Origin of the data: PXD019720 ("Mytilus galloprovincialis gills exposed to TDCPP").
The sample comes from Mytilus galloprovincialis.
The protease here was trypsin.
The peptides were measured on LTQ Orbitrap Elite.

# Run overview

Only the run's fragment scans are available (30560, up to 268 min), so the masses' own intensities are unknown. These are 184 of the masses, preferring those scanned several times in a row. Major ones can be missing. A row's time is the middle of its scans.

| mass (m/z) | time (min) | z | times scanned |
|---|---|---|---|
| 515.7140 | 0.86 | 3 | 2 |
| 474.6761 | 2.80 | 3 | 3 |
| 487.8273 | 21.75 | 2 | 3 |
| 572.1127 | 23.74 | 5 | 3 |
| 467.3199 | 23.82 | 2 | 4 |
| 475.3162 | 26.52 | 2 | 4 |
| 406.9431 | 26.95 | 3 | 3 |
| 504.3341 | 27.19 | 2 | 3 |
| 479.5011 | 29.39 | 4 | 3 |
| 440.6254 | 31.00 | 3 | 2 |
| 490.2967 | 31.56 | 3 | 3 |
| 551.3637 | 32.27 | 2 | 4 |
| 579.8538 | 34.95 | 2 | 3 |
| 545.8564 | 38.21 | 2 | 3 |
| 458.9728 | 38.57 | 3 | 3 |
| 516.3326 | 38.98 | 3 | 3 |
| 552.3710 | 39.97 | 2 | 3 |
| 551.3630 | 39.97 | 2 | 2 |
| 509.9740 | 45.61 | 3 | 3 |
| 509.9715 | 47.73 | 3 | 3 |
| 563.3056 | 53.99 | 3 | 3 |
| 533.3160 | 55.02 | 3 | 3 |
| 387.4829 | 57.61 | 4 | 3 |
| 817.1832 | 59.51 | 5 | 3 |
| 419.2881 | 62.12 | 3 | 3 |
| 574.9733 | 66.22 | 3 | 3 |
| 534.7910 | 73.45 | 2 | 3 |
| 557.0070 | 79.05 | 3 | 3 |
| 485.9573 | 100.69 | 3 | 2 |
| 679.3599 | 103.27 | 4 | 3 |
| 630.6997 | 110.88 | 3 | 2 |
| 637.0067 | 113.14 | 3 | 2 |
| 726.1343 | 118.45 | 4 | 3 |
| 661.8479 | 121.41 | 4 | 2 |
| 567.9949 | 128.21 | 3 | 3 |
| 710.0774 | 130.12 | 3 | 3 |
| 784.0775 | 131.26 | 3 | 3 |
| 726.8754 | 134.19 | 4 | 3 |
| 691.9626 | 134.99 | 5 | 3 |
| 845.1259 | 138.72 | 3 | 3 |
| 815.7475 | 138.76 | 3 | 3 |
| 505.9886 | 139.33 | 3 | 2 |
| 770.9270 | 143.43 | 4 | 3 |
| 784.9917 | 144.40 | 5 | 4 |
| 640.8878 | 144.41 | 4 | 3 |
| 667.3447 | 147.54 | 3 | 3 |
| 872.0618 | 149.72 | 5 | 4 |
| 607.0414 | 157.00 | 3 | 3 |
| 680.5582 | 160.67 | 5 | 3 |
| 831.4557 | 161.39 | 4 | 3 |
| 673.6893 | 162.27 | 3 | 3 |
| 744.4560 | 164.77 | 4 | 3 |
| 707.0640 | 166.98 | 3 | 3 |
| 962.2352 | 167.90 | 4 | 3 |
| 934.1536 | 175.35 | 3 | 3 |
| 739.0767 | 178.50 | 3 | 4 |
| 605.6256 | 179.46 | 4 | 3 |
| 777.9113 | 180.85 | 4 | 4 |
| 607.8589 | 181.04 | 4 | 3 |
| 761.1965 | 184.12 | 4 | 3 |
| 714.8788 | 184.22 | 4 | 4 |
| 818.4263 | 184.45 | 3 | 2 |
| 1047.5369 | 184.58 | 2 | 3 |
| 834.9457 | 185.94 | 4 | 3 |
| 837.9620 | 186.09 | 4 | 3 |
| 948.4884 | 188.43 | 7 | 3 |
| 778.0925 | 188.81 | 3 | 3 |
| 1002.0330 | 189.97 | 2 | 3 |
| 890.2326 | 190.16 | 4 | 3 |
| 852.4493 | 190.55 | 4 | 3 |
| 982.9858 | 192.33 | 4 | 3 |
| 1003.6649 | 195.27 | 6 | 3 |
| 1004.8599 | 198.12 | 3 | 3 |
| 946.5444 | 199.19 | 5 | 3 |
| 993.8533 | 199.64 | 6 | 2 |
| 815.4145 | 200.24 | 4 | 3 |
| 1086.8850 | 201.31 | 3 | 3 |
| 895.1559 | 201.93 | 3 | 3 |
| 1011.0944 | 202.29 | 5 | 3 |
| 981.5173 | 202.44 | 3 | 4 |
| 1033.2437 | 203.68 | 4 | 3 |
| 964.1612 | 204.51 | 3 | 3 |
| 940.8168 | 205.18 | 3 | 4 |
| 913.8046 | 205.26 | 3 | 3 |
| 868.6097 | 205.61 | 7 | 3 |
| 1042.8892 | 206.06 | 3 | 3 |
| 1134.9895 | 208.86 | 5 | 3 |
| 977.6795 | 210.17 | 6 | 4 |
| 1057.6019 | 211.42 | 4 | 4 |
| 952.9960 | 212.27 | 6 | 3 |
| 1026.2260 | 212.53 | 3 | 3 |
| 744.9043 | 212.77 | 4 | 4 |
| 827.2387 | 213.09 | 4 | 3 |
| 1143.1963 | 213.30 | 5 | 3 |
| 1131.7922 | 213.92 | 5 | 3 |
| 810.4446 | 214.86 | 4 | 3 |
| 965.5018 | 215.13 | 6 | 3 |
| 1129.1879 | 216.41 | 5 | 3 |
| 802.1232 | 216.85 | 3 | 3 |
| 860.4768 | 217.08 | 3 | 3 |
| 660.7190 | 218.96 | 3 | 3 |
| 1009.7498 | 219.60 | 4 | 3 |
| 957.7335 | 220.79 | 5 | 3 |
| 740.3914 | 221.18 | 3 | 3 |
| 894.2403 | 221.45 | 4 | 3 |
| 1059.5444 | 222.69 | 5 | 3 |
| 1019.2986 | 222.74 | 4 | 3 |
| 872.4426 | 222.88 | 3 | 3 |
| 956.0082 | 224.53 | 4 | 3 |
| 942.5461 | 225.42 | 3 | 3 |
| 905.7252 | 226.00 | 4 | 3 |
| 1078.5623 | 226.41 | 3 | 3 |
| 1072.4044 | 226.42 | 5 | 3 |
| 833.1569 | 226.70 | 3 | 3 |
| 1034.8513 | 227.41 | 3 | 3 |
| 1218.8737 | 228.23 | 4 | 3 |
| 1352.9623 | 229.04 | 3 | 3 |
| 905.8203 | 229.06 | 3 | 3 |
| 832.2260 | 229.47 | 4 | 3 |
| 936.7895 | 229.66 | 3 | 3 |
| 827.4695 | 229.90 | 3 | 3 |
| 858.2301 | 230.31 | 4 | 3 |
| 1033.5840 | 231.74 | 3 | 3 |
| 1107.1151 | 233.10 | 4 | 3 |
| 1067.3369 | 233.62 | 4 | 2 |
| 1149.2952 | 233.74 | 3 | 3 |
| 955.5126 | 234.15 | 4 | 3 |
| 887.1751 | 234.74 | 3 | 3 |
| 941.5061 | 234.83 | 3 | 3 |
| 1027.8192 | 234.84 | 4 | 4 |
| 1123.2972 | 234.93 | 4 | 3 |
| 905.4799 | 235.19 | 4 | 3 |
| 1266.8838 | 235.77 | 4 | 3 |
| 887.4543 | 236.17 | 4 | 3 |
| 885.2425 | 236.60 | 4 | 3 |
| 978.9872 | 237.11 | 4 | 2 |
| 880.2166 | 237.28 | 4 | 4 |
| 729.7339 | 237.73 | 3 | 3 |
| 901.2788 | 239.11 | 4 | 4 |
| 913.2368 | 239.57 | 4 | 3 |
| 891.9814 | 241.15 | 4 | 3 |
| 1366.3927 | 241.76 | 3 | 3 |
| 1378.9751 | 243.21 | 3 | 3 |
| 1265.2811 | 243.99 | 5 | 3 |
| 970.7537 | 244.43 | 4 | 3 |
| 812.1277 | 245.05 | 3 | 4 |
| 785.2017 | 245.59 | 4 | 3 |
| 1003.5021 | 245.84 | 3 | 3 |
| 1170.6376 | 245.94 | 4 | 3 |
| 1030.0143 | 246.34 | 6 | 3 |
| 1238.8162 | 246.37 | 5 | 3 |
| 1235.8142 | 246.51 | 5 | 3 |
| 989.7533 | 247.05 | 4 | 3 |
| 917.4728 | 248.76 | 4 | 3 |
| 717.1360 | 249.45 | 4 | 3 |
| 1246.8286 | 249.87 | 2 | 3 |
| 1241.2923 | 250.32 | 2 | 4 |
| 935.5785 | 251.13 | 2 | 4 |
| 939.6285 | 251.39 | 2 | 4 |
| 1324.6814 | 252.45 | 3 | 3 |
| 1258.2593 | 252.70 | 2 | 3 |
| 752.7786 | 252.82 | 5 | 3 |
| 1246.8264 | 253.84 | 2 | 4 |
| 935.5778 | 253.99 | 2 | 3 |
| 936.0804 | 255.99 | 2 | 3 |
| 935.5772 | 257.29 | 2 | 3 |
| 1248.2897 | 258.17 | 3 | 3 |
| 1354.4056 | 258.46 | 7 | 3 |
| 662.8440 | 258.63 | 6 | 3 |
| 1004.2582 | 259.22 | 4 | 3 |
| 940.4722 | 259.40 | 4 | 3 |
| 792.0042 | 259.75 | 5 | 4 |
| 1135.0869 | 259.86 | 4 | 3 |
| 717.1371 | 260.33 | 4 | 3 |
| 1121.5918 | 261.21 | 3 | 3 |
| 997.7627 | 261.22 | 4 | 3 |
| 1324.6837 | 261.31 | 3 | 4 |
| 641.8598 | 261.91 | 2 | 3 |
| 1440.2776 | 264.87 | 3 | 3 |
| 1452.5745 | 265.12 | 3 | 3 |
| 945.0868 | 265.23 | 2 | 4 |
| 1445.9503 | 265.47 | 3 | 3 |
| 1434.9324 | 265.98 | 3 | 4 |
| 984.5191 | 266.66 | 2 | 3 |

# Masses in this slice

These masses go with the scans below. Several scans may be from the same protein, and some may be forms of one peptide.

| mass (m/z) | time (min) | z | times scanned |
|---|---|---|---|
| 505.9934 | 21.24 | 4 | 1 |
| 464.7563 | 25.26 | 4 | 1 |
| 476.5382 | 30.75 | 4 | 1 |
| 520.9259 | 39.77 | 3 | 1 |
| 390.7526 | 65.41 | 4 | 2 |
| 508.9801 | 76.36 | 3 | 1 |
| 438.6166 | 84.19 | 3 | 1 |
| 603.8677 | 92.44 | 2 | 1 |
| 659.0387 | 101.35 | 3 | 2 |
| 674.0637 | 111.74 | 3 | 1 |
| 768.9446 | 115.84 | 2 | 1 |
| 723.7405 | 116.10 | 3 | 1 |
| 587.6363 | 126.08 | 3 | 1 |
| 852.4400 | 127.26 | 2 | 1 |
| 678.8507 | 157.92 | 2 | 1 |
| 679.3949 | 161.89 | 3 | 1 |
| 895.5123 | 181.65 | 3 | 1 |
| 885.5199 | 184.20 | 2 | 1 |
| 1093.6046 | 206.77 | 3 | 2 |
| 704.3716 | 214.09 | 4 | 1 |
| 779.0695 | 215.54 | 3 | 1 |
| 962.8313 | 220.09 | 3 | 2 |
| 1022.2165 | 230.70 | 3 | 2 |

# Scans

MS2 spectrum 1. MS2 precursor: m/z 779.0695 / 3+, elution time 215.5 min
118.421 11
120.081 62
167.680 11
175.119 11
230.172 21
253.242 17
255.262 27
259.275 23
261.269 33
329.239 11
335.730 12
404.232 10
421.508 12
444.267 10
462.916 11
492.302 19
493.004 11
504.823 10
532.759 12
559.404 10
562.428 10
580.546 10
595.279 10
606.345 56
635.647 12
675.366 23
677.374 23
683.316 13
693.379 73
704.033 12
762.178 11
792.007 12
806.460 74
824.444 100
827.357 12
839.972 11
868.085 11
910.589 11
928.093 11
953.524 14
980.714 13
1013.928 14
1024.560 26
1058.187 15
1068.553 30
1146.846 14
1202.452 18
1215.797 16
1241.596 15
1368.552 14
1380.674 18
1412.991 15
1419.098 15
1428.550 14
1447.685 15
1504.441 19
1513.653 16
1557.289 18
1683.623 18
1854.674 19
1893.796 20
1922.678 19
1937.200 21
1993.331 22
Peak assignments:
m/z 175.119: y1 +R
m/z 677.374: y6
m/z 824.444: y7 +F
m/z 1024.560: y9 +SI
m/z 329.239: b1 +[TMT6plex]-V
m/z 492.302: b2 +Y
m/z 606.345: b3 +N
m/z 693.379: b4 +S
m/z 806.460: b5 +L
m/z 953.524: b6 +F
m/z 1068.553: b7 +D
m/z 404.232: y3-NH3
m/z 675.366: b4-H2O
m/z 1380.674: b11-H2O
m/z 120.081: immonium F
m/z 230.172: tag ion
Assignment: [TMT6plex]-VYNSLFDGDASIFAGQVFR
Conf.: 0.99
Source protein: Neurocalcin delta (MGAL_10B050608, A0A8B6G7I8)

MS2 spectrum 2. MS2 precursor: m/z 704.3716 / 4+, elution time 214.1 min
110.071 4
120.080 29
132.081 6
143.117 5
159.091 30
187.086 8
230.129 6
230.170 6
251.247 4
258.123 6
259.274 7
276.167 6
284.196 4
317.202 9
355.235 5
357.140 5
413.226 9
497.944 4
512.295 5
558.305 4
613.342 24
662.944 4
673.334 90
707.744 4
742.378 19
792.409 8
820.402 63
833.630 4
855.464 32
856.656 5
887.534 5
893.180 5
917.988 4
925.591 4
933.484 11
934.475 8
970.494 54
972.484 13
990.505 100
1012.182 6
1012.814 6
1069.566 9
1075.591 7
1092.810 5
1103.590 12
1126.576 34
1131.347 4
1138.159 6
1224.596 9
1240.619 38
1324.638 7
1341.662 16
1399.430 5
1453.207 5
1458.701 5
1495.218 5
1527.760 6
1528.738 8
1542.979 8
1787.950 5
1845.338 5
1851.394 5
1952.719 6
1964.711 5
Peak assignments:
m/z 276.167: y2 +TR
m/z 413.226: y3 +H
m/z 512.295: y4 +V
m/z 613.342: y5 +T
m/z 742.378: y6 +E
m/z 855.464: y7 +L
m/z 970.494: y8 +D
m/z 1069.566: y9 +V
m/z 1126.576: y10 +G
m/z 1240.619: y11 +N
m/z 1341.662: y12 +T
m/z 1527.760: y13 +W
m/z 317.202: b1 +[TMT6plex]-S
m/z 558.305: b4 +PGS
m/z 673.334: b5 +D
m/z 820.402: b6 +F
m/z 933.484: b7 +L
m/z 990.505: b8 +G
m/z 1103.590: b9 +I
m/z 1324.638: y12-NH3
m/z 972.484: b8-H2O
m/z 792.409: a6
m/z 1075.591: a9
m/z 230.129: internal-AW-CO
m/z 258.123: internal-AW
m/z 284.196: internal-LGI
m/z 355.235: internal-GILA
m/z 357.140: internal-PGSD
m/z 110.071: immonium H
m/z 120.080: immonium F
m/z 159.091: immonium W
m/z 230.170: tag ion
Assignment: [TMT6plex]-SPGSDFLGILAWTNGVDLETVHTR
Conf.: 0.99
Source protein: Uncharacterized protein (AM593_04984, A0A3R5Q1G5)

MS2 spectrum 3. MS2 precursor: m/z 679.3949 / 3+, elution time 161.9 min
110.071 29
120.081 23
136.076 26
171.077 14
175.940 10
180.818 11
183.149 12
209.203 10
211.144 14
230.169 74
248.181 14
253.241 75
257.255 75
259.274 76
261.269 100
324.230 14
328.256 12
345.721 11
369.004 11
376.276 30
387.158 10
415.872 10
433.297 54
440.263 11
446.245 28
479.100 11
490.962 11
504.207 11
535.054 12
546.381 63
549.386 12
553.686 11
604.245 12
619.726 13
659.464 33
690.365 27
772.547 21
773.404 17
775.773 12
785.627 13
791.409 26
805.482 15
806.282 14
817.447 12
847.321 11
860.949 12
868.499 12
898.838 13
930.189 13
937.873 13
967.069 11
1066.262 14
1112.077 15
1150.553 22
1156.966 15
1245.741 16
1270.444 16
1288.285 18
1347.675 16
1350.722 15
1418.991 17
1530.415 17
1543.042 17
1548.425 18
Peak assignments:
m/z 376.276: y1 +K[TMT6plex]
m/z 433.297: y2 +G
m/z 546.381: y3 +I
m/z 659.464: y4 +L
m/z 772.547: y5 +L
m/z 446.245: b2 +[TMT6plex]-ES
m/z 690.365: b4 +PF
m/z 791.409: b5 +T
m/z 773.404: b5-H2O
m/z 324.230: internal-PLL
m/z 120.081: immonium F
m/z 230.169: tag ion
Assignment: [TMT6plex]-ESPFTTSTSPLLIGK[TMT6plex]
Conf.: 0.99
Source protein: Exportin-1 (MGAL_10B000460, A0A8B6D588)

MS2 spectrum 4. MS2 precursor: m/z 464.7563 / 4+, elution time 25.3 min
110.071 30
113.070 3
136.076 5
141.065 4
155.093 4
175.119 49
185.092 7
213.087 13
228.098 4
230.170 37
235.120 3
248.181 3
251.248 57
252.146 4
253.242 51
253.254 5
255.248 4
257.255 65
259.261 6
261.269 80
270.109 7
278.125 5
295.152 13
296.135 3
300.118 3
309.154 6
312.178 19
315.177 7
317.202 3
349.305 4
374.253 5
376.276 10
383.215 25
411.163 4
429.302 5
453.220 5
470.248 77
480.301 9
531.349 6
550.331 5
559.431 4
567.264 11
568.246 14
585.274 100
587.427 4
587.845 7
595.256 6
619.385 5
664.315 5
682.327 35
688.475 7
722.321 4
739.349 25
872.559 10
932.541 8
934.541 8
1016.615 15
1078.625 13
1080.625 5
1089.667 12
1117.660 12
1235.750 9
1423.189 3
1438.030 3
Peak assignments:
m/z 175.119: y1 +R
m/z 312.178: y2 +H
m/z 383.215: y3 +A
m/z 470.248: y4 +S
m/z 585.274: y5 +D
m/z 682.327: y6 +P
m/z 739.349: y7 +G
m/z 587.427: b1 +[TMT6plex]-K[TMT6plex]
m/z 688.475: b2 +T
m/z 872.559: b4 +PS
m/z 480.301: b5++ +S
m/z 1016.615: b6 +G
m/z 1117.660: b7 +T
m/z 587.845: b8++ +G
m/z 295.152: y2-NH3
m/z 453.220: y4-NH3
m/z 567.264: y5-H2O
m/z 568.246: y5-NH3
m/z 664.315: y6-H2O
m/z 722.321: y7-NH3
m/z 550.331: b7-H2O++
m/z 559.431: a1
m/z 1089.667: a7
m/z 185.092: internal-PS
m/z 213.087: internal-PD
m/z 270.109: internal-GPD
m/z 278.125: internal-SAH-H2O
m/z 296.135: internal-SAH
m/z 300.118: internal-PDS
m/z 411.163: internal-DSAH
m/z 110.071: immonium H
m/z 230.170: tag ion
Assignment: [TMT6plex]-K[TMT6plex]TPSSGTGPDSAHR
Conf.: 0.99
Source protein: Metalloendopeptidase (MGAL_10B067281, A0A8B6BG18)

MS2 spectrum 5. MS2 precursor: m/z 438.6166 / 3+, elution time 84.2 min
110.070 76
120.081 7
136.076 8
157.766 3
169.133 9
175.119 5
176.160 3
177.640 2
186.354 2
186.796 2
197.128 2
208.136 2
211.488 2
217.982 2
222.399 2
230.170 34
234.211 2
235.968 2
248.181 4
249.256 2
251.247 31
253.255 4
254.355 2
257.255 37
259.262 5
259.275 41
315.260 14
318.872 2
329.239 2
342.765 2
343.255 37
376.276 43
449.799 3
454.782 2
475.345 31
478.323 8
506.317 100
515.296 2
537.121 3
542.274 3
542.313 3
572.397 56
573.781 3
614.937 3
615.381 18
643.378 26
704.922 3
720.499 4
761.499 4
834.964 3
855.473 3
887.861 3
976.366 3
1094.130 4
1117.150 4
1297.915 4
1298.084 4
Peak assignments:
m/z 376.276: y1 +K[TMT6plex]
m/z 475.345: y2 +V
m/z 572.397: y3 +P
m/z 343.255: b1 +[TMT6plex]-I
m/z 506.317: b2 +Y
m/z 643.378: b3 +H
m/z 315.260: a1
m/z 478.323: a2
m/z 615.381: a3
m/z 169.133: internal-VP-CO
m/z 197.128: internal-VP
m/z 110.070: immonium H
m/z 136.076: immonium Y
m/z 230.170: tag ion
Assignment: [TMT6plex]-IYHVPVK[TMT6plex]
Conf.: 0.98
Source protein: Lysophospholipase III (MGAL_10B029264, A0A8B6G877)

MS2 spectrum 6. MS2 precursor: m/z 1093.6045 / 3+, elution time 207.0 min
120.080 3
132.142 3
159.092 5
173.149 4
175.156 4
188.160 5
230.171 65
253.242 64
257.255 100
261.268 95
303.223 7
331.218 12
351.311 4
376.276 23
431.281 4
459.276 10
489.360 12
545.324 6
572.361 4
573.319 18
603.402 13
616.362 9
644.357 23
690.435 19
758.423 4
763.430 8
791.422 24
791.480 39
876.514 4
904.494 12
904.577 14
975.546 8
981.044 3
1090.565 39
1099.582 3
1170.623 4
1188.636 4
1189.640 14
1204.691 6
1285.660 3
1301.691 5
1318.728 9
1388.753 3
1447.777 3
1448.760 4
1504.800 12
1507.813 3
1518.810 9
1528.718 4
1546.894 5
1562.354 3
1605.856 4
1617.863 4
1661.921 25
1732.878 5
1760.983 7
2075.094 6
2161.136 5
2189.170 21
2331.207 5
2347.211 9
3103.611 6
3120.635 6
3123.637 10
Peak assignments:
m/z 376.276: y1 +K[TMT6plex]
m/z 489.360: y2 +L
m/z 603.402: y3 +N
m/z 690.435: y4 +S
m/z 791.480: y5 +T
m/z 904.577: y6 +I
m/z 1204.691: y8 +NW
m/z 1318.728: y9 +N
m/z 1447.777: y10 +E
m/z 1518.810: y11 +A
m/z 1617.863: y12 +V
m/z 1732.878: y13 +D
m/z 331.218: b1 +[TMT6plex]-T
m/z 459.276: b2 +Q
m/z 573.319: b3 +N
m/z 644.357: b4 +A
m/z 791.422: b5 +F
m/z 904.494: b6 +L
m/z 975.546: b7 +A
m/z 1090.565: b8 +D
m/z 1189.640: b9 +V
m/z 1546.894: b10 +K[TMT6plex]
m/z 1661.921: b11 +D
m/z 1760.983: b12 +V
m/z 981.044: b14++ +AE
m/z 2075.094: b15 +N
m/z 2189.170: b16 +N
m/z 1301.691: y9-NH3
m/z 303.223: a1
m/z 431.281: a2
m/z 545.324: a3
m/z 616.362: a4
m/z 763.430: a5
m/z 876.514: a6
m/z 572.361: internal-DVK[TMT6plex]
m/z 120.080: immonium F
m/z 159.092: immonium W
m/z 230.171: tag ion
Assignment: [TMT6plex]-TQNAFLADVK[TMT6plex]DVAENNWITSNLK[TMT6plex]
Conf.: 0.99
Source protein: C-type lectin domain-containing protein (MGAL_10B066371, A0A8B6DQ42)

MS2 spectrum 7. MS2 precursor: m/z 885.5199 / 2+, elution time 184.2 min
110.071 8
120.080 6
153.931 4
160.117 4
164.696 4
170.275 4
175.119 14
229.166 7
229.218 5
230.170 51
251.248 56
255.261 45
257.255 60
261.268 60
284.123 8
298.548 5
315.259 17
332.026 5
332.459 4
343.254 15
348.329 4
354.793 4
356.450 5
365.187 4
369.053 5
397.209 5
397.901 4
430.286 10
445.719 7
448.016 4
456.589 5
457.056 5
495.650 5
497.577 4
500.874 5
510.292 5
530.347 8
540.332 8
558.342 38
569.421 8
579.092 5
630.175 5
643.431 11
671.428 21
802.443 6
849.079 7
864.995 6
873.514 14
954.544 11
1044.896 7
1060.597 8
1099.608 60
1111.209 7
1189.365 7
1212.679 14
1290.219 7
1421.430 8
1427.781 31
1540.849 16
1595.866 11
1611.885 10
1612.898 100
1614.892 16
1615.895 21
Peak assignments:
m/z 175.119: y1 +R
m/z 873.514: y8
m/z 1099.608: y10 +PE
m/z 1427.781: y13 +SQL
m/z 343.254: b1 +[TMT6plex]-I
m/z 430.286: b2 +S
m/z 558.342: b3 +Q
m/z 671.428: b4 +L
m/z 954.544: b7 +PEG
m/z 540.332: b3-H2O
m/z 315.259: a1
m/z 530.347: a3
m/z 643.431: a4
m/z 284.123: internal-PEG
m/z 397.209: internal-LPEG
m/z 510.292: internal-PEGLL
m/z 230.170: tag ion
Assignment: [TMT6plex]-ISQLPEGLLSNLTR
Conf.: 0.99
Source protein: Leucine-rich repeat protein soc-2 homolog (MGAL_10B026862, A0A8B6DVV5)

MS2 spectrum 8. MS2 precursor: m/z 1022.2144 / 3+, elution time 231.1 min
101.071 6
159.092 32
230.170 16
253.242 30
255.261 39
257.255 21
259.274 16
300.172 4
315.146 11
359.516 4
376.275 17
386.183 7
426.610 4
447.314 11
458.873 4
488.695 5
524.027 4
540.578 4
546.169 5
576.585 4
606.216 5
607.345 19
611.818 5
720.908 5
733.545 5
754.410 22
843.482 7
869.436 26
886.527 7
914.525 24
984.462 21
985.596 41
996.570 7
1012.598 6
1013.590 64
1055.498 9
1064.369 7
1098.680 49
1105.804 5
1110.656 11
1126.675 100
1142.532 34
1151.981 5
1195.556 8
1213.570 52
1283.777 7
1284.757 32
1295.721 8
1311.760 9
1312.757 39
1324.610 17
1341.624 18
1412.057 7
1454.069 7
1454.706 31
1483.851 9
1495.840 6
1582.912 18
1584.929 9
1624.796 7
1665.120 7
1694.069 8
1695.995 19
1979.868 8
Peak assignments:
m/z 376.275: y1 +K[TMT6plex]
m/z 447.314: y2 +A
m/z 607.345: y3 +C[Carbamidomethyl]
m/z 754.410: y4 +F
m/z 869.436: y5 +D
m/z 984.462: y6 +D
m/z 1055.498: y7 +A
m/z 1142.532: y8 +S
m/z 1213.570: y9 +A
m/z 1341.624: y10 +Q
m/z 1454.706: y11 +L
m/z 843.482: b6
m/z 914.525: b7 +A
m/z 1013.590: b8 +V
m/z 1126.675: b9 +I
m/z 1312.757: b10 +W
m/z 720.908: b11++ +Q
m/z 1195.556: y9-H2O
m/z 1324.610: y10-NH3
m/z 996.570: b8-NH3
m/z 1295.721: b10-NH3
m/z 886.527: a7
m/z 985.596: a8
m/z 1098.680: a9
m/z 1284.757: a10
m/z 300.172: internal-IW
m/z 315.146: internal-WQ
m/z 386.183: internal-WQA
m/z 101.071: immonium Q
m/z 159.092: immonium W
m/z 230.170: tag ion
Assignment: [TMT6plex]-GRDVVSAVIWQAVLQASADDFC[Carbamidomethyl]AK[TMT6plex]
Conf.: 0.99
Source protein: Uncharacterized protein (AM593_04984, A0A3R5Q1G5)

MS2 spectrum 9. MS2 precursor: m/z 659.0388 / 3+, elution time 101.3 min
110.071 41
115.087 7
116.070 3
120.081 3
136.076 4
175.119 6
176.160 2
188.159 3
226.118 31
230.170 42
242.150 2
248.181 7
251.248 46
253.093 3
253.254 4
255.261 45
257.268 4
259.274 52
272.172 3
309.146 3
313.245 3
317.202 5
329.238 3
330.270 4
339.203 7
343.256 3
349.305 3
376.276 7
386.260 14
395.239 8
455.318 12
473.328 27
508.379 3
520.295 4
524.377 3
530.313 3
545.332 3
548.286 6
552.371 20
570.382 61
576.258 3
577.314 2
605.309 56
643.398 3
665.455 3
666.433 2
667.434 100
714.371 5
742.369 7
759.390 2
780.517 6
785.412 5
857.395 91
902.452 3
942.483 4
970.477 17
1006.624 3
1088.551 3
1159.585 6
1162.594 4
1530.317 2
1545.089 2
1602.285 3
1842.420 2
Peak assignments:
m/z 116.070: y1 +P
m/z 473.328: y2 +K[TMT6plex]
m/z 570.382: y3 +P
m/z 667.434: y4 +P
m/z 780.517: y5 +L
m/z 317.202: b1 +[TMT6plex]-S
m/z 548.286: b4 +SGS
m/z 605.309: b5 +G
m/z 742.369: b6 +H
m/z 857.395: b7 +D
m/z 970.477: b8 +L
m/z 455.318: y2-H2O
m/z 552.371: y3-H2O
m/z 520.295: a4
m/z 577.314: a5
m/z 714.371: a6
m/z 942.483: a8
m/z 226.118: internal-PQ
m/z 242.150: internal-QL
m/z 253.093: internal-HD
m/z 339.203: internal-LPQ
m/z 665.455: internal-LPPK[TMT6plex]
m/z 110.071: immonium H
m/z 230.170: tag ion
Assignment: [TMT6plex]-SSGSGHDLPQLPPK[TMT6plex]P
Conf.: 0.99
Source protein: Uncharacterized protein (AM593_04984, A0A3R5Q1G5)

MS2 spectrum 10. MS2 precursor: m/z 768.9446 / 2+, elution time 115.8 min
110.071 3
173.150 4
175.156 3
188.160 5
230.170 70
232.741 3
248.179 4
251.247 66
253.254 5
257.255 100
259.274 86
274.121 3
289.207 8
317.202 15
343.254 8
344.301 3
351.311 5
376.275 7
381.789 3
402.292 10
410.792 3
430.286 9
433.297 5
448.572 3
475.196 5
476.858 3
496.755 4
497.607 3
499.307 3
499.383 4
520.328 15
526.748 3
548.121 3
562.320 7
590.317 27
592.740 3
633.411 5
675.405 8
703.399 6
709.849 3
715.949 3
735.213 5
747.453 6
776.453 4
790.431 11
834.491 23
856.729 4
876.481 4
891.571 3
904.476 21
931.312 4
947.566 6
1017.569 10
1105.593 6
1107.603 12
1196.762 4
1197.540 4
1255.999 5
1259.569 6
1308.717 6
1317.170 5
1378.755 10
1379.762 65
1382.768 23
Peak assignments:
m/z 376.275: y1 +K[TMT6plex]
m/z 433.297: y2 +G
m/z 520.328: y3 +S
m/z 633.411: y4 +I
m/z 747.453: y5 +N
m/z 834.491: y6 +S
m/z 947.566: y7 +I
m/z 1107.603: y8 +C[Carbamidomethyl]
m/z 317.202: b1 +[TMT6plex]-S
m/z 430.286: b2 +I
m/z 590.317: b3 +C[Carbamidomethyl]
m/z 703.399: b4 +I
m/z 790.431: b5 +S
m/z 904.476: b6 +N
m/z 1017.569: b7 +I
m/z 289.207: a1
m/z 402.292: a2
m/z 562.320: a3
m/z 675.405: a4
m/z 876.481: a6
m/z 475.196: internal-C[Carbamidomethyl]ISN
m/z 230.170: tag ion
Assignment: [TMT6plex]-SIC[Carbamidomethyl]ISNISGK[TMT6plex]
Conf.: 0.99
Source protein: Rna-binding 15-like protein (AM593_10285, A0A3L5TR60)

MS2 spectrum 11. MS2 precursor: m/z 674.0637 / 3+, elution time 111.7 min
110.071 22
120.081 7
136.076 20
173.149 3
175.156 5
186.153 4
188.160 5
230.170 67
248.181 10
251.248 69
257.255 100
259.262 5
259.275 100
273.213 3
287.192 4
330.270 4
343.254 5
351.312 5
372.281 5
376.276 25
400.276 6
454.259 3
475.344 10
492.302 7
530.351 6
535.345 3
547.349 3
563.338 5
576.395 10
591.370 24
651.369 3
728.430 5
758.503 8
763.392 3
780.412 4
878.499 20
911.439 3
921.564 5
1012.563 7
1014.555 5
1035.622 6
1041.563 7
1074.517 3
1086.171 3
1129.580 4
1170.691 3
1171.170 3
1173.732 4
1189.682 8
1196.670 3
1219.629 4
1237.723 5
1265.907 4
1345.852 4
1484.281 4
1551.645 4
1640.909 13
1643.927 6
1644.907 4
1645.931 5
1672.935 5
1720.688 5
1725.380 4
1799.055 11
Peak assignments:
m/z 376.276: y1 +K[TMT6plex]
m/z 475.344: y2 +V
m/z 576.395: y3 +T
m/z 287.192: b1 +[TMT6plex]-G
m/z 400.276: b2 +L
m/z 563.338: b3 +Y
m/z 1035.622: b5 +K[TMT6plex]D
m/z 1644.907: b10
m/z 758.503: y5-CH4SO
m/z 921.564: y6-CH4SO
m/z 372.281: a2
m/z 535.345: a3
m/z 136.076: immonium Y
m/z 230.170: tag ion
Assignment: [TMT6plex]-GLYK[TMT6plex]DYM[Oxidation]VTVK[TMT6plex]
Conf.: 0.90
Source protein: Sodium/potassium-transporting ATPase subunit beta (MGAL_10B069418, A0A8B6G2E0)

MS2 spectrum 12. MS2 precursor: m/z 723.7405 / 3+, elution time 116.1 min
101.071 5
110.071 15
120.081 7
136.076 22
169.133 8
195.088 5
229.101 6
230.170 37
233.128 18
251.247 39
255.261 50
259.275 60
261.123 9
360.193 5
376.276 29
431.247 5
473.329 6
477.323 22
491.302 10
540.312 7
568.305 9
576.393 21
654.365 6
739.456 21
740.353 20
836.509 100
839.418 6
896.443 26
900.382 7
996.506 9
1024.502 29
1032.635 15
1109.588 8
Peak assignments:
m/z 376.276: y1 +K[TMT6plex]
m/z 477.323: y2 +T
m/z 576.393: y3 +V
m/z 739.456: y4 +Y
m/z 836.509: y5 +P
m/z 1032.635: y7 +PV
m/z 431.247: b2 +[TMT6plex]-NS
m/z 568.305: b3 +H
m/z 740.353: b5 +GD
m/z 839.418: b6 +V
m/z 896.443: b7 +G
m/z 1024.502: b8 +Q
m/z 540.312: a3
m/z 996.506: a8
m/z 195.088: internal-HG
m/z 233.128: internal-PY-CO
m/z 261.123: internal-PY
m/z 360.193: internal-VPY
m/z 101.071: immonium Q
m/z 110.071: immonium H
m/z 136.076: immonium Y
m/z 230.170: tag ion
Assignment: [TMT6plex]-NSHGDVGQIPVPYVTK[TMT6plex]
Conf.: 0.99
Source protein: Proto-oncogene C-crk (MGAL_10B014423, A0A8B6EKI7)

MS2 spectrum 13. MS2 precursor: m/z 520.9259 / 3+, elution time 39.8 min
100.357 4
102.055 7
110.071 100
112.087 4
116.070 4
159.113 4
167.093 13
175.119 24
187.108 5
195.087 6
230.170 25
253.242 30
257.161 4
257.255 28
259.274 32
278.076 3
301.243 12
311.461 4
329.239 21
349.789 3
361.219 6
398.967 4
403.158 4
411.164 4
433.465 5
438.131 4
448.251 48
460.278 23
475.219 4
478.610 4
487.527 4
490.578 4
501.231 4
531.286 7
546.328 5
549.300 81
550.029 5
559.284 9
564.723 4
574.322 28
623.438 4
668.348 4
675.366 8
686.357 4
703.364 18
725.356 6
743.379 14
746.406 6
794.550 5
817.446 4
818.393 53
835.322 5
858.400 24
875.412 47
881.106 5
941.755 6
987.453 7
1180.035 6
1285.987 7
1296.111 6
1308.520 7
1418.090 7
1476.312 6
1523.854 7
Peak assignments:
m/z 175.119: y1 +R
m/z 361.219: y3 +SV
m/z 448.251: y4 +S
m/z 549.300: y5 +T
m/z 686.357: y6 +H
m/z 743.379: y7 +G
m/z 858.400: y8 +D
m/z 987.453: y9 +E
m/z 329.239: b1 +[TMT6plex]-V
m/z 460.278: b2 +M
m/z 574.322: b3 +N
m/z 703.364: b4 +E
m/z 818.393: b5 +D
m/z 875.412: b6 +G
m/z 257.161: y2-NH3
m/z 531.286: y5-H2O
m/z 668.348: y6-H2O
m/z 301.243: a1
m/z 546.328: a3
m/z 675.366: a4
m/z 159.113: internal-SV-CO
m/z 167.093: internal-GH-CO
m/z 187.108: internal-SV
m/z 195.087: internal-GH
m/z 411.164: internal-DGHT
m/z 102.055: immonium E
m/z 110.071: immonium H
m/z 112.087: immonium R-NH3
m/z 230.170: tag ion
Assignment: [TMT6plex]-VMNEDGHTSSVR
Conf.: 0.99
Source protein: DnaJ homolog subfamily B member 13 (MGAL_10B056970, A0A8B6DBX9)

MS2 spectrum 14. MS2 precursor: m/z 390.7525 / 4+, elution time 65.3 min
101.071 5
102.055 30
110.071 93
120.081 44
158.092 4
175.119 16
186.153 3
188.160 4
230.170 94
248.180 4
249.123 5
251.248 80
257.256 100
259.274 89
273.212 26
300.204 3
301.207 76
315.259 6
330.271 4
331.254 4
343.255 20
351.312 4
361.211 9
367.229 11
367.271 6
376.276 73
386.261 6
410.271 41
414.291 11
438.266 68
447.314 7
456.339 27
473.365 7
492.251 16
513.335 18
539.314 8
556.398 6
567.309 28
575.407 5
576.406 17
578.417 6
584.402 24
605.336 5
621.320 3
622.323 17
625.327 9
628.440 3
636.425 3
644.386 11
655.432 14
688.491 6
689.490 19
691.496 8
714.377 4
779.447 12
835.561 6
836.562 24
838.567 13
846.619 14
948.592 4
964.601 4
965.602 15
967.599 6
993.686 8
Peak assignments:
m/z 376.276: y1 +K[TMT6plex]
m/z 367.271: y2++ +K[TMT6plex]
m/z 846.619: y3 +L
m/z 993.686: y4 +F
m/z 301.207: b1 +[TMT6plex]-A
m/z 438.266: b2 +H
m/z 567.309: b3 +E
m/z 714.377: b4 +F
m/z 273.212: a1
m/z 410.271: a2
m/z 539.314: a3
m/z 102.055: immonium E
m/z 110.071: immonium H
m/z 120.081: immonium F
m/z 230.170: tag ion
Assignment: [TMT6plex]-AHEFLK[TMT6plex]K[TMT6plex]
Conf.: 0.99
Source protein: Syntenin-1 (MGAL_10B005038, A0A8B6GFB3)

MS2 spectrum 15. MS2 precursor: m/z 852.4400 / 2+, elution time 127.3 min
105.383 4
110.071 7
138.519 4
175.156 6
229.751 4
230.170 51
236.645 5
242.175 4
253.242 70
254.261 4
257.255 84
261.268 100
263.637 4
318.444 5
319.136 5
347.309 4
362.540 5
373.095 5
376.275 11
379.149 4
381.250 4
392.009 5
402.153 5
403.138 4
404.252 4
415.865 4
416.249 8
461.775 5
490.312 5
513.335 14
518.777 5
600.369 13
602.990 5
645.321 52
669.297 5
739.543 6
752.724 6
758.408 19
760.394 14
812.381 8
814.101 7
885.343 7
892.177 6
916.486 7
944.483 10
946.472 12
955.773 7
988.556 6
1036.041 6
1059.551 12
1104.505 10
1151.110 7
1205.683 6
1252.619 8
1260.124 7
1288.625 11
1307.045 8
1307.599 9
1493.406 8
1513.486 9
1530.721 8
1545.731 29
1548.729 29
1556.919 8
Peak assignments:
m/z 376.275: y1 +K[TMT6plex]
m/z 513.335: y2 +H
m/z 600.369: y3 +S
m/z 760.394: y4 +C[Carbamidomethyl]
m/z 946.472: y5 +W
m/z 1059.551: y6 +L
m/z 1288.625: y8 +ND
m/z 416.249: b1 +[TMT6plex]-W
m/z 645.321: b3 +ND
m/z 758.408: b4 +L
m/z 944.483: b5 +W
m/z 1104.505: b6 +C[Carbamidomethyl]
m/z 916.486: a5
m/z 110.071: immonium H
m/z 230.170: tag ion
Assignment: [TMT6plex]-WNDLWC[Carbamidomethyl]SHK[TMT6plex]
Conf.: 0.99
Source protein: C-type lectin domain-containing protein (MGAL_10B066371, A0A8B6DQ42)

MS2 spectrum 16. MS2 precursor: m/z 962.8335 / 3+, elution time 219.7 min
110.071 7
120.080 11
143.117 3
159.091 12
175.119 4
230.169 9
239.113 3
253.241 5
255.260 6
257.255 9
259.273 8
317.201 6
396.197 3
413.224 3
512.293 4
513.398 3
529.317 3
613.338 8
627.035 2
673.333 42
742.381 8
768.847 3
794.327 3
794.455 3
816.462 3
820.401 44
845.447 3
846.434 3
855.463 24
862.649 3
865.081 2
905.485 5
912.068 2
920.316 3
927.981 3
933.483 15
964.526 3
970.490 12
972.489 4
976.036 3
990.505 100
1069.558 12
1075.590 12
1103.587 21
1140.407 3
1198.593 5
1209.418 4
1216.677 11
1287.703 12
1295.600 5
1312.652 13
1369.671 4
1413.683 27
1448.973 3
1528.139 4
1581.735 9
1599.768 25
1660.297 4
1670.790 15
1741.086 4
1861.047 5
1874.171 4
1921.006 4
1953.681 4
Peak assignments:
m/z 175.119: y1 +R
m/z 413.224: y3 +HT
m/z 512.293: y4 +V
m/z 613.338: y5 +T
m/z 742.381: y6 +E
m/z 855.463: y7 +L
m/z 970.490: y8 +D
m/z 1069.558: y9 +V
m/z 1198.593: y10 +E
m/z 1312.652: y11 +N
m/z 1413.683: y12 +T
m/z 1599.768: y13 +W
m/z 1670.790: y14 +A
m/z 317.201: b1 +[TMT6plex]-S
m/z 673.333: b5
m/z 820.401: b6 +F
m/z 933.483: b7 +L
m/z 990.505: b8 +G
m/z 1103.587: b9 +I
m/z 1216.677: b10 +L
m/z 1287.703: b11 +A
m/z 396.197: y3-NH3
m/z 972.489: b8-H2O
m/z 905.485: a7
m/z 1075.590: a9
m/z 239.113: internal-HT
m/z 110.071: immonium H
m/z 120.080: immonium F
m/z 159.091: immonium W
m/z 230.169: tag ion
Assignment: [TMT6plex]-SPGSDFLGILAWTNEVDLETVHTR
Conf.: 0.99
Source protein: a variant or close relative of Uncharacterized protein (AM593_04984, A0A3R5Q1G5)

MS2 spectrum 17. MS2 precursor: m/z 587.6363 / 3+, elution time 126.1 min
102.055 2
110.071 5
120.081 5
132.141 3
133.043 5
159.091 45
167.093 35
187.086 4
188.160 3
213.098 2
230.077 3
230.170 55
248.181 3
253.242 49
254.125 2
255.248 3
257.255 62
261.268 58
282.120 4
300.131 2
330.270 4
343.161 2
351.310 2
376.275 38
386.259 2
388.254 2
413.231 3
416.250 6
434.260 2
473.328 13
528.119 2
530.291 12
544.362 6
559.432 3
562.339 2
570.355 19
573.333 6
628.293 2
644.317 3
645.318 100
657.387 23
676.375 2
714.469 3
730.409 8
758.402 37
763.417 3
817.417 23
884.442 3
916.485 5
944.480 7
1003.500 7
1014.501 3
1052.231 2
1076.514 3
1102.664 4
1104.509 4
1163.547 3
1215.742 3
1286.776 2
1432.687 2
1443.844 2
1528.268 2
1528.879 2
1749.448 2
Compared with scan 15, this peptide measures about 57.02 Da heavier. Shared peaks include scan 15's b1, b3, b4, b5, b6 and y1. Moved by the same mass: that scan's y2 to 570.355, y3 to 657.387, y4 to 817.417, y5 to 1003.500.
Peak assignments:
m/z 376.275: y1 +K[TMT6plex]
m/z 570.355: y2 +H[Carbamidomethyl]
m/z 657.387: y3 +S
m/z 817.417: y4 +C[Carbamidomethyl]
m/z 1003.500: y5 +W
m/z 416.250: b1 +[TMT6plex]-W
m/z 530.291: b2 +N
m/z 645.318: b3 +D
m/z 758.402: b4 +L
m/z 944.480: b5 +W
m/z 1104.509: b6 +C[Carbamidomethyl]
m/z 628.293: b3-NH3
m/z 388.254: a1
m/z 730.409: a4
m/z 916.485: a5
m/z 1076.514: a6
m/z 230.077: internal-ND
m/z 254.125: internal-SH[Carbamidomethyl]-CO
m/z 282.120: internal-SH[Carbamidomethyl]
m/z 343.161: internal-NDL
m/z 110.071: immonium H
m/z 133.043: immonium C(cam)
m/z 159.091: immonium W
m/z 230.170: tag ion
Assignment: [TMT6plex]-WNDLWC[Carbamidomethyl]SH[Carbamidomethyl]K[TMT6plex]
Conf.: 0.90
Source protein: C-type lectin domain-containing protein (MGAL_10B066371, A0A8B6DQ42)

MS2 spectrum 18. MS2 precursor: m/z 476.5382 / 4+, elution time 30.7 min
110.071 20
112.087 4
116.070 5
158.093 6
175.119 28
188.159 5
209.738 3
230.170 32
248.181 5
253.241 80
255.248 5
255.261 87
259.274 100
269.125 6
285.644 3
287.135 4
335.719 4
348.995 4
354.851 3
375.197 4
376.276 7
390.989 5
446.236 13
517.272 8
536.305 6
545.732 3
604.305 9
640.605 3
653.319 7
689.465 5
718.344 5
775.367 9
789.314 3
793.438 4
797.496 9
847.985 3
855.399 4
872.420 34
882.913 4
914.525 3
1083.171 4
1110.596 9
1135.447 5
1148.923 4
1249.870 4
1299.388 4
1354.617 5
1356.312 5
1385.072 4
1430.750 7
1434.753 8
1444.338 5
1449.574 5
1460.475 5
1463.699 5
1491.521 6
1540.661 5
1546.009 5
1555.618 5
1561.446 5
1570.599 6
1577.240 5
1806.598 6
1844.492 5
Peak assignments:
m/z 175.119: y1 +R
m/z 375.197: y3 +AE
m/z 446.236: y4 +A
m/z 517.272: y5 +A
m/z 604.305: y6 +S
m/z 718.344: y7 +N
m/z 775.367: y8 +G
m/z 872.420: y9 +P
m/z 158.093: y1-NH3
m/z 287.135: y2-NH3
m/z 855.399: y9-NH3
m/z 112.087: immonium R-NH3
m/z 230.170: tag ion
Assignment: [TMT6plex]-K[TMT6plex]SK[TMT6plex]PGNSAAAER
Conf.: 0.99
Source protein: Leucine-rich repeat protein soc-2 homolog (MGAL_10B026862, A0A8B6DVV5)

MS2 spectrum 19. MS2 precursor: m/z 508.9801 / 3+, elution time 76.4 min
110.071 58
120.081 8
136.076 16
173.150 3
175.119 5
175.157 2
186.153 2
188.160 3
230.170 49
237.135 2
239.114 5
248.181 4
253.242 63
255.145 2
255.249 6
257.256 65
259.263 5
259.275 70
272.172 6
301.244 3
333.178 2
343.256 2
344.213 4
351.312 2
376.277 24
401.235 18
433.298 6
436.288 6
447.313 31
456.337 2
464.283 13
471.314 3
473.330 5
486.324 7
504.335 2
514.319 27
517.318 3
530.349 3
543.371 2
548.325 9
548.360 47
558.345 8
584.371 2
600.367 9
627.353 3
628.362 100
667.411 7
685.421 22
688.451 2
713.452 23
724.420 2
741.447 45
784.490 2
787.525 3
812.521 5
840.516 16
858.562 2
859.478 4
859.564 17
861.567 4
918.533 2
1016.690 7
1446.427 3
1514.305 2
Peak assignments:
m/z 376.277: y1 +K[TMT6plex]
m/z 447.313: y2 +A
m/z 548.360: y3 +T
m/z 685.421: y4 +H
m/z 784.490: y5 +V
m/z 344.213: b1 +[TMT6plex]-N
m/z 401.235: b2 +G
m/z 514.319: b3 +I
m/z 628.362: b4 +N
m/z 741.447: b5 +L
m/z 840.516: b6 +V
m/z 530.349: y3-H2O
m/z 667.411: y4-H2O
m/z 724.420: b5-NH3
m/z 486.324: a3
m/z 600.367: a4
m/z 713.452: a5
m/z 812.521: a6
m/z 237.135: internal-VH
m/z 239.114: internal-HT
m/z 110.071: immonium H
m/z 230.170: tag ion
Assignment: [TMT6plex]-NGINLVHTAK[TMT6plex]
Conf.: 0.99
Source protein: DnaJ homolog subfamily B member 13 (MGAL_10B056970, A0A8B6DBX9)

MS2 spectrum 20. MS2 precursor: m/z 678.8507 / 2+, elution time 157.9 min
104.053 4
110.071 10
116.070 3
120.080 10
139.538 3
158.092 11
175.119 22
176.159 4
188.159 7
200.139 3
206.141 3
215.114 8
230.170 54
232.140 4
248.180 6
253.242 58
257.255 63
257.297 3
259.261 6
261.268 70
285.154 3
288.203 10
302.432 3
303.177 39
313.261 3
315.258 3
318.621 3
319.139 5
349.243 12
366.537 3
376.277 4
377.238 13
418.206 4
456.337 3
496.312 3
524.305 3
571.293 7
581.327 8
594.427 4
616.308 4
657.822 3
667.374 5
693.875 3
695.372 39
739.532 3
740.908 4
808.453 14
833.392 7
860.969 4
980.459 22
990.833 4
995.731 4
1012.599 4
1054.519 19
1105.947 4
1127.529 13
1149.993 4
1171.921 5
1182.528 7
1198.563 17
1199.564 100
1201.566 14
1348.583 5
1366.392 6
Peak assignments:
m/z 175.119: y1 +R
m/z 232.140: y2 +G
m/z 303.177: y3 +A
m/z 418.206: y4 +D
m/z 833.392: y8
m/z 980.459: y9 +F
m/z 377.238: b1 +[TMT6plex]-F
m/z 524.305: b2 +F
m/z 581.327: b3 +G
m/z 695.372: b4 +N
m/z 808.453: b5 +L
m/z 1054.519: b7 +MD
m/z 158.092: y1-NH3
m/z 215.114: y2-NH3
m/z 349.243: a1
m/z 496.312: a2
m/z 667.374: a4
m/z 285.154: internal-GNL
m/z 319.139: internal-FGN
m/z 104.053: immonium M
m/z 120.080: immonium F
m/z 230.170: tag ion
Assignment: [TMT6plex]-FFGNLMDAGR
Conf.: 0.99
Source protein: phosphoglucomutase (alpha-D-glucose-1,6-bisphosphate-dependent) (MGAL_10B086985, A0A8B6GQR1)

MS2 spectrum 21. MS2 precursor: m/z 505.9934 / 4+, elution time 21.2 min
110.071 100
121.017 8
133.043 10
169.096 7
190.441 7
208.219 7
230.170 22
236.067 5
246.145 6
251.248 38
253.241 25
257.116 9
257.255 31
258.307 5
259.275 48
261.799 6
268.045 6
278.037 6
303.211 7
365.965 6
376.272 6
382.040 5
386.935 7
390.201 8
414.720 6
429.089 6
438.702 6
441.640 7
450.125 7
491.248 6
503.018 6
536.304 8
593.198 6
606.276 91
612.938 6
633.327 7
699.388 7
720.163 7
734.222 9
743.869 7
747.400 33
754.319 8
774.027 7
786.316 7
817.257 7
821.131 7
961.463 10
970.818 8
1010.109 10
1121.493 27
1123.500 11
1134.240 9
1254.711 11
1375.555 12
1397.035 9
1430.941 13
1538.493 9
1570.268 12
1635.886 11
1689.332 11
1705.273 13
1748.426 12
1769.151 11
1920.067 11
Peak assignments:
m/z 376.272: y1 +K[TMT6plex]
m/z 536.304: y2 +C[Carbamidomethyl]
m/z 747.400: y4 +PN
m/z 390.201: b1 +[TMT6plex]-C[Carbamidomethyl]
m/z 491.248: b2 +T
m/z 606.276: b3 +D
m/z 633.327: y3-NH3
m/z 110.071: immonium H
m/z 133.043: immonium C(cam)
m/z 230.170: tag ion
Assignment: [TMT6plex]-C[Carbamidomethyl]TDHC[Carbamidomethyl]TNRPNC[Carbamidomethyl]K[TMT6plex]
Conf.: 0.99
Source protein: Metalloendopeptidase (MGAL_10B067281, A0A8B6BG18)

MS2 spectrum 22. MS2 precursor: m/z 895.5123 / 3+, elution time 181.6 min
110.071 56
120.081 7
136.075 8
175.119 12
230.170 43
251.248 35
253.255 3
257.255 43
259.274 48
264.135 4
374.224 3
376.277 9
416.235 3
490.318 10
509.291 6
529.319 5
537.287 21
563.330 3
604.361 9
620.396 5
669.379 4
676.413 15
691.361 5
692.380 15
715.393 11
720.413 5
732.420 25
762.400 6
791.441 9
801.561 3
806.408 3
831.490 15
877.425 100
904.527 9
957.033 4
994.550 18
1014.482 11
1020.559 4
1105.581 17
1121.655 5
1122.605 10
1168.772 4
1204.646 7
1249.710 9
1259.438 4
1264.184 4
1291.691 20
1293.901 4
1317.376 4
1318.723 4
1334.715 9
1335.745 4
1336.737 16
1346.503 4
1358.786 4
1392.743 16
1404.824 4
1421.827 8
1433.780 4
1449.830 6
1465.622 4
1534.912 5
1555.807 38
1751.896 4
Peak assignments:
m/z 376.277: y1 +K[TMT6plex]
m/z 490.318: y2 +N
m/z 604.361: y3 +N
m/z 732.420: y4 +Q
m/z 831.490: y5 +V
m/z 994.550: y6 +Y
m/z 1122.605: y7 +Q
m/z 1121.655: b5
m/z 1249.710: b6 +Q
m/z 1336.737: b7 +S
m/z 1449.830: b8 +L
m/z 715.393: y4-NH3
m/z 1105.581: y7-NH3
m/z 1318.723: b7-H2O
m/z 801.561: a3
m/z 136.075: immonium Y
m/z 230.170: tag ion
Assignment: [TMT6plex]-LK[TMT6plex]EEYQSLIQYVQNNK[TMT6plex]
Conf.: 0.99
Source protein: Ubiquitin-fold modifier-conjugating enzyme 1 (MGAL_10B054024, A0A8B6HIZ4)
Probably co-isolated: [TMT6plex]-GSYPGADHIYTSSNVLDIIGFAR (3+), giving y1 175.119, b2 374.224, b3 537.287, y5 563.330, y6 676.413, b5 691.361, b6 762.400, y7 791.441, b7 877.425, y8 904.527, b8 1014.482, y12 1291.691, y13 1392.743, y14 1555.807

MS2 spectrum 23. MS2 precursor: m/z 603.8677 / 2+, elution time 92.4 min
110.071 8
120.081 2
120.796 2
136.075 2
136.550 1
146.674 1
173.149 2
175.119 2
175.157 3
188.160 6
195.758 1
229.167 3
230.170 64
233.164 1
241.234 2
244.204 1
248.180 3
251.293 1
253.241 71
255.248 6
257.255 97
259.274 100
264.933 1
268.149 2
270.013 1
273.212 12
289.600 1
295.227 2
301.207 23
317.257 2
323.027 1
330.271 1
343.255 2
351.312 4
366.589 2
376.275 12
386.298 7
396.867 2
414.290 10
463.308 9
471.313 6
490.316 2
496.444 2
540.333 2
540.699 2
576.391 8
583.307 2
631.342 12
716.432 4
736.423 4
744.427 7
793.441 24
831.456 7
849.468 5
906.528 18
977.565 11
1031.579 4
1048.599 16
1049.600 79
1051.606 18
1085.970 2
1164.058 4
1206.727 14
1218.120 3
Peak assignments:
m/z 376.275: y1 +K[TMT6plex]
m/z 463.308: y2 +S
m/z 576.391: y3 +L
m/z 736.423: y4 +C[Carbamidomethyl]
m/z 793.441: y5 +G
m/z 906.528: y6 +I
m/z 301.207: b1 +[TMT6plex]-A
m/z 414.290: b2 +I
m/z 471.313: b3 +G
m/z 631.342: b4 +C[Carbamidomethyl]
m/z 744.427: b5 +L
m/z 831.456: b6 +S
m/z 273.212: a1
m/z 386.298: a2
m/z 716.432: a5
m/z 1206.727: parent
m/z 230.170: tag ion
Assignment: [TMT6plex]-AIGC[Carbamidomethyl]LSK[TMT6plex]
Conf.: 0.99
Source protein: Leucine-rich repeat protein soc-2 homolog (MGAL_10B026862, A0A8B6DVV5)

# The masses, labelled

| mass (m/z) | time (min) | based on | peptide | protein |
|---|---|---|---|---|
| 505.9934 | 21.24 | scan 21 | [TMT6plex]-C[Carbamidomethyl]TDHC[Carbamidomethyl]TNRPNC[Carbamidomethyl]K[TMT6plex] | Metalloendopeptidase (A0A8B6BG18) |
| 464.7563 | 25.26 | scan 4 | [TMT6plex]-K[TMT6plex]TPSSGTGPDSAHR | Metalloendopeptidase (A0A8B6BG18) |
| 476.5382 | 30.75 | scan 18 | [TMT6plex]-K[TMT6plex]SK[TMT6plex]PGNSAAAER | Leucine-rich repeat protein soc-2 homolog (A0A8B6DVV5) |
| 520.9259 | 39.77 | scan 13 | [TMT6plex]-VMNEDGHTSSVR | DnaJ homolog subfamily B member 13 (A0A8B6DBX9) |
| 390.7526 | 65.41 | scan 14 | [TMT6plex]-AHEFLK[TMT6plex]K[TMT6plex] | Syntenin-1 (A0A8B6GFB3) |
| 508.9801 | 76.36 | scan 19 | [TMT6plex]-NGINLVHTAK[TMT6plex] | DnaJ homolog subfamily B member 13 (A0A8B6DBX9) |
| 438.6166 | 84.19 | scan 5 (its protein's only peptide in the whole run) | [TMT6plex]-IYHVPVK[TMT6plex] | Lysophospholipase III (A0A8B6G877) (rests on one peptide) |
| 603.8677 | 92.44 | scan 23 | [TMT6plex]-AIGC[Carbamidomethyl]LSK[TMT6plex] | Leucine-rich repeat protein soc-2 homolog (A0A8B6DVV5) |
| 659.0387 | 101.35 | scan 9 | [TMT6plex]-SSGSGHDLPQLPPK[TMT6plex]P | Uncharacterized protein (A0A3R5Q1G5) |
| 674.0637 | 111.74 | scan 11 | [TMT6plex]-GLYK[TMT6plex]DYM[Oxidation]VTVK[TMT6plex] | Sodium/potassium-transporting ATPase subunit beta (A0A8B6G2E0) |
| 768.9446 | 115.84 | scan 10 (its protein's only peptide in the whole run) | [TMT6plex]-SIC[Carbamidomethyl]ISNISGK[TMT6plex] | Rna-binding 15-like protein (A0A3L5TR60) (rests on one peptide) |
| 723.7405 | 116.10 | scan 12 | [TMT6plex]-NSHGDVGQIPVPYVTK[TMT6plex] | Proto-oncogene C-crk (A0A8B6EKI7) |
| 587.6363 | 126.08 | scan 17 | [TMT6plex]-WNDLWC[Carbamidomethyl]SH[Carbamidomethyl]K[TMT6plex] | C-type lectin domain-containing protein (A0A8B6DQ42) |
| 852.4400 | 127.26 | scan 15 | [TMT6plex]-WNDLWC[Carbamidomethyl]SHK[TMT6plex] | C-type lectin domain-containing protein (A0A8B6DQ42) |
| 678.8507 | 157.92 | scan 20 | [TMT6plex]-FFGNLMDAGR | phosphoglucomutase (alpha-D-glucose-1,6-bisphosphate-dependent) (A0A8B6GQR1) |
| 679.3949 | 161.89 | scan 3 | [TMT6plex]-ESPFTTSTSPLLIGK[TMT6plex] | Exportin-1 (A0A8B6D588) |
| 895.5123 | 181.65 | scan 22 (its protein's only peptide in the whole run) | [TMT6plex]-LK[TMT6plex]EEYQSLIQYVQNNK[TMT6plex] | Ubiquitin-fold modifier-conjugating enzyme 1 (A0A8B6HIZ4) (rests on one peptide) |
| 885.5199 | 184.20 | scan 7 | [TMT6plex]-ISQLPEGLLSNLTR | Leucine-rich repeat protein soc-2 homolog (A0A8B6DVV5) |
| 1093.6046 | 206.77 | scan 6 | [TMT6plex]-TQNAFLADVK[TMT6plex]DVAENNWITSNLK[TMT6plex] | C-type lectin domain-containing protein (A0A8B6DQ42) |
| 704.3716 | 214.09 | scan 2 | [TMT6plex]-SPGSDFLGILAWTNGVDLETVHTR | Uncharacterized protein (A0A3R5Q1G5) |
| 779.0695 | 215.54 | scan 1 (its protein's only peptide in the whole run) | [TMT6plex]-VYNSLFDGDASIFAGQVFR | Neurocalcin delta (A0A8B6G7I8) (rests on one peptide) |
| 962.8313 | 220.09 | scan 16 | [TMT6plex]-SPGSDFLGILAWTNEVDLETVHTR | a variant or close relative of Uncharacterized protein (A0A3R5Q1G5) |
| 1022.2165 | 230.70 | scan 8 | [TMT6plex]-GRDVVSAVIWQAVLQASADDFC[Carbamidomethyl]AK[TMT6plex] | Uncharacterized protein (A0A3R5Q1G5) |

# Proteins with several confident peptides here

- Scans 2, 8, 9 and 16: 4 peptides of Uncharacterized protein (AM593_04984, A0A3R5Q1G5) or of its close relatives.
- Scans 4 and 21: 2 peptides of Metalloendopeptidase (MGAL_10B067281, A0A8B6BG18). These scans cover residues 140-151 and 372-385 of its 919 residues.
- Scans 6, 15 and 17: 2 peptides of C-type lectin domain-containing protein (MGAL_10B066371, A0A8B6DQ42). These scans cover residues 78-100 and 160-168 of its 184 residues.
- Scans 7, 18 and 23: 3 peptides of Leucine-rich repeat protein soc-2 homolog (MGAL_10B026862, A0A8B6DVV5). These scans cover residues 4-15, 359-372 and 529-535 of its 622 residues.
- Scans 13 and 19: 2 peptides of DnaJ homolog subfamily B member 13 (MGAL_10B056970, A0A8B6DBX9). These scans cover residues 166-177 and 227-236 of its 317 residues.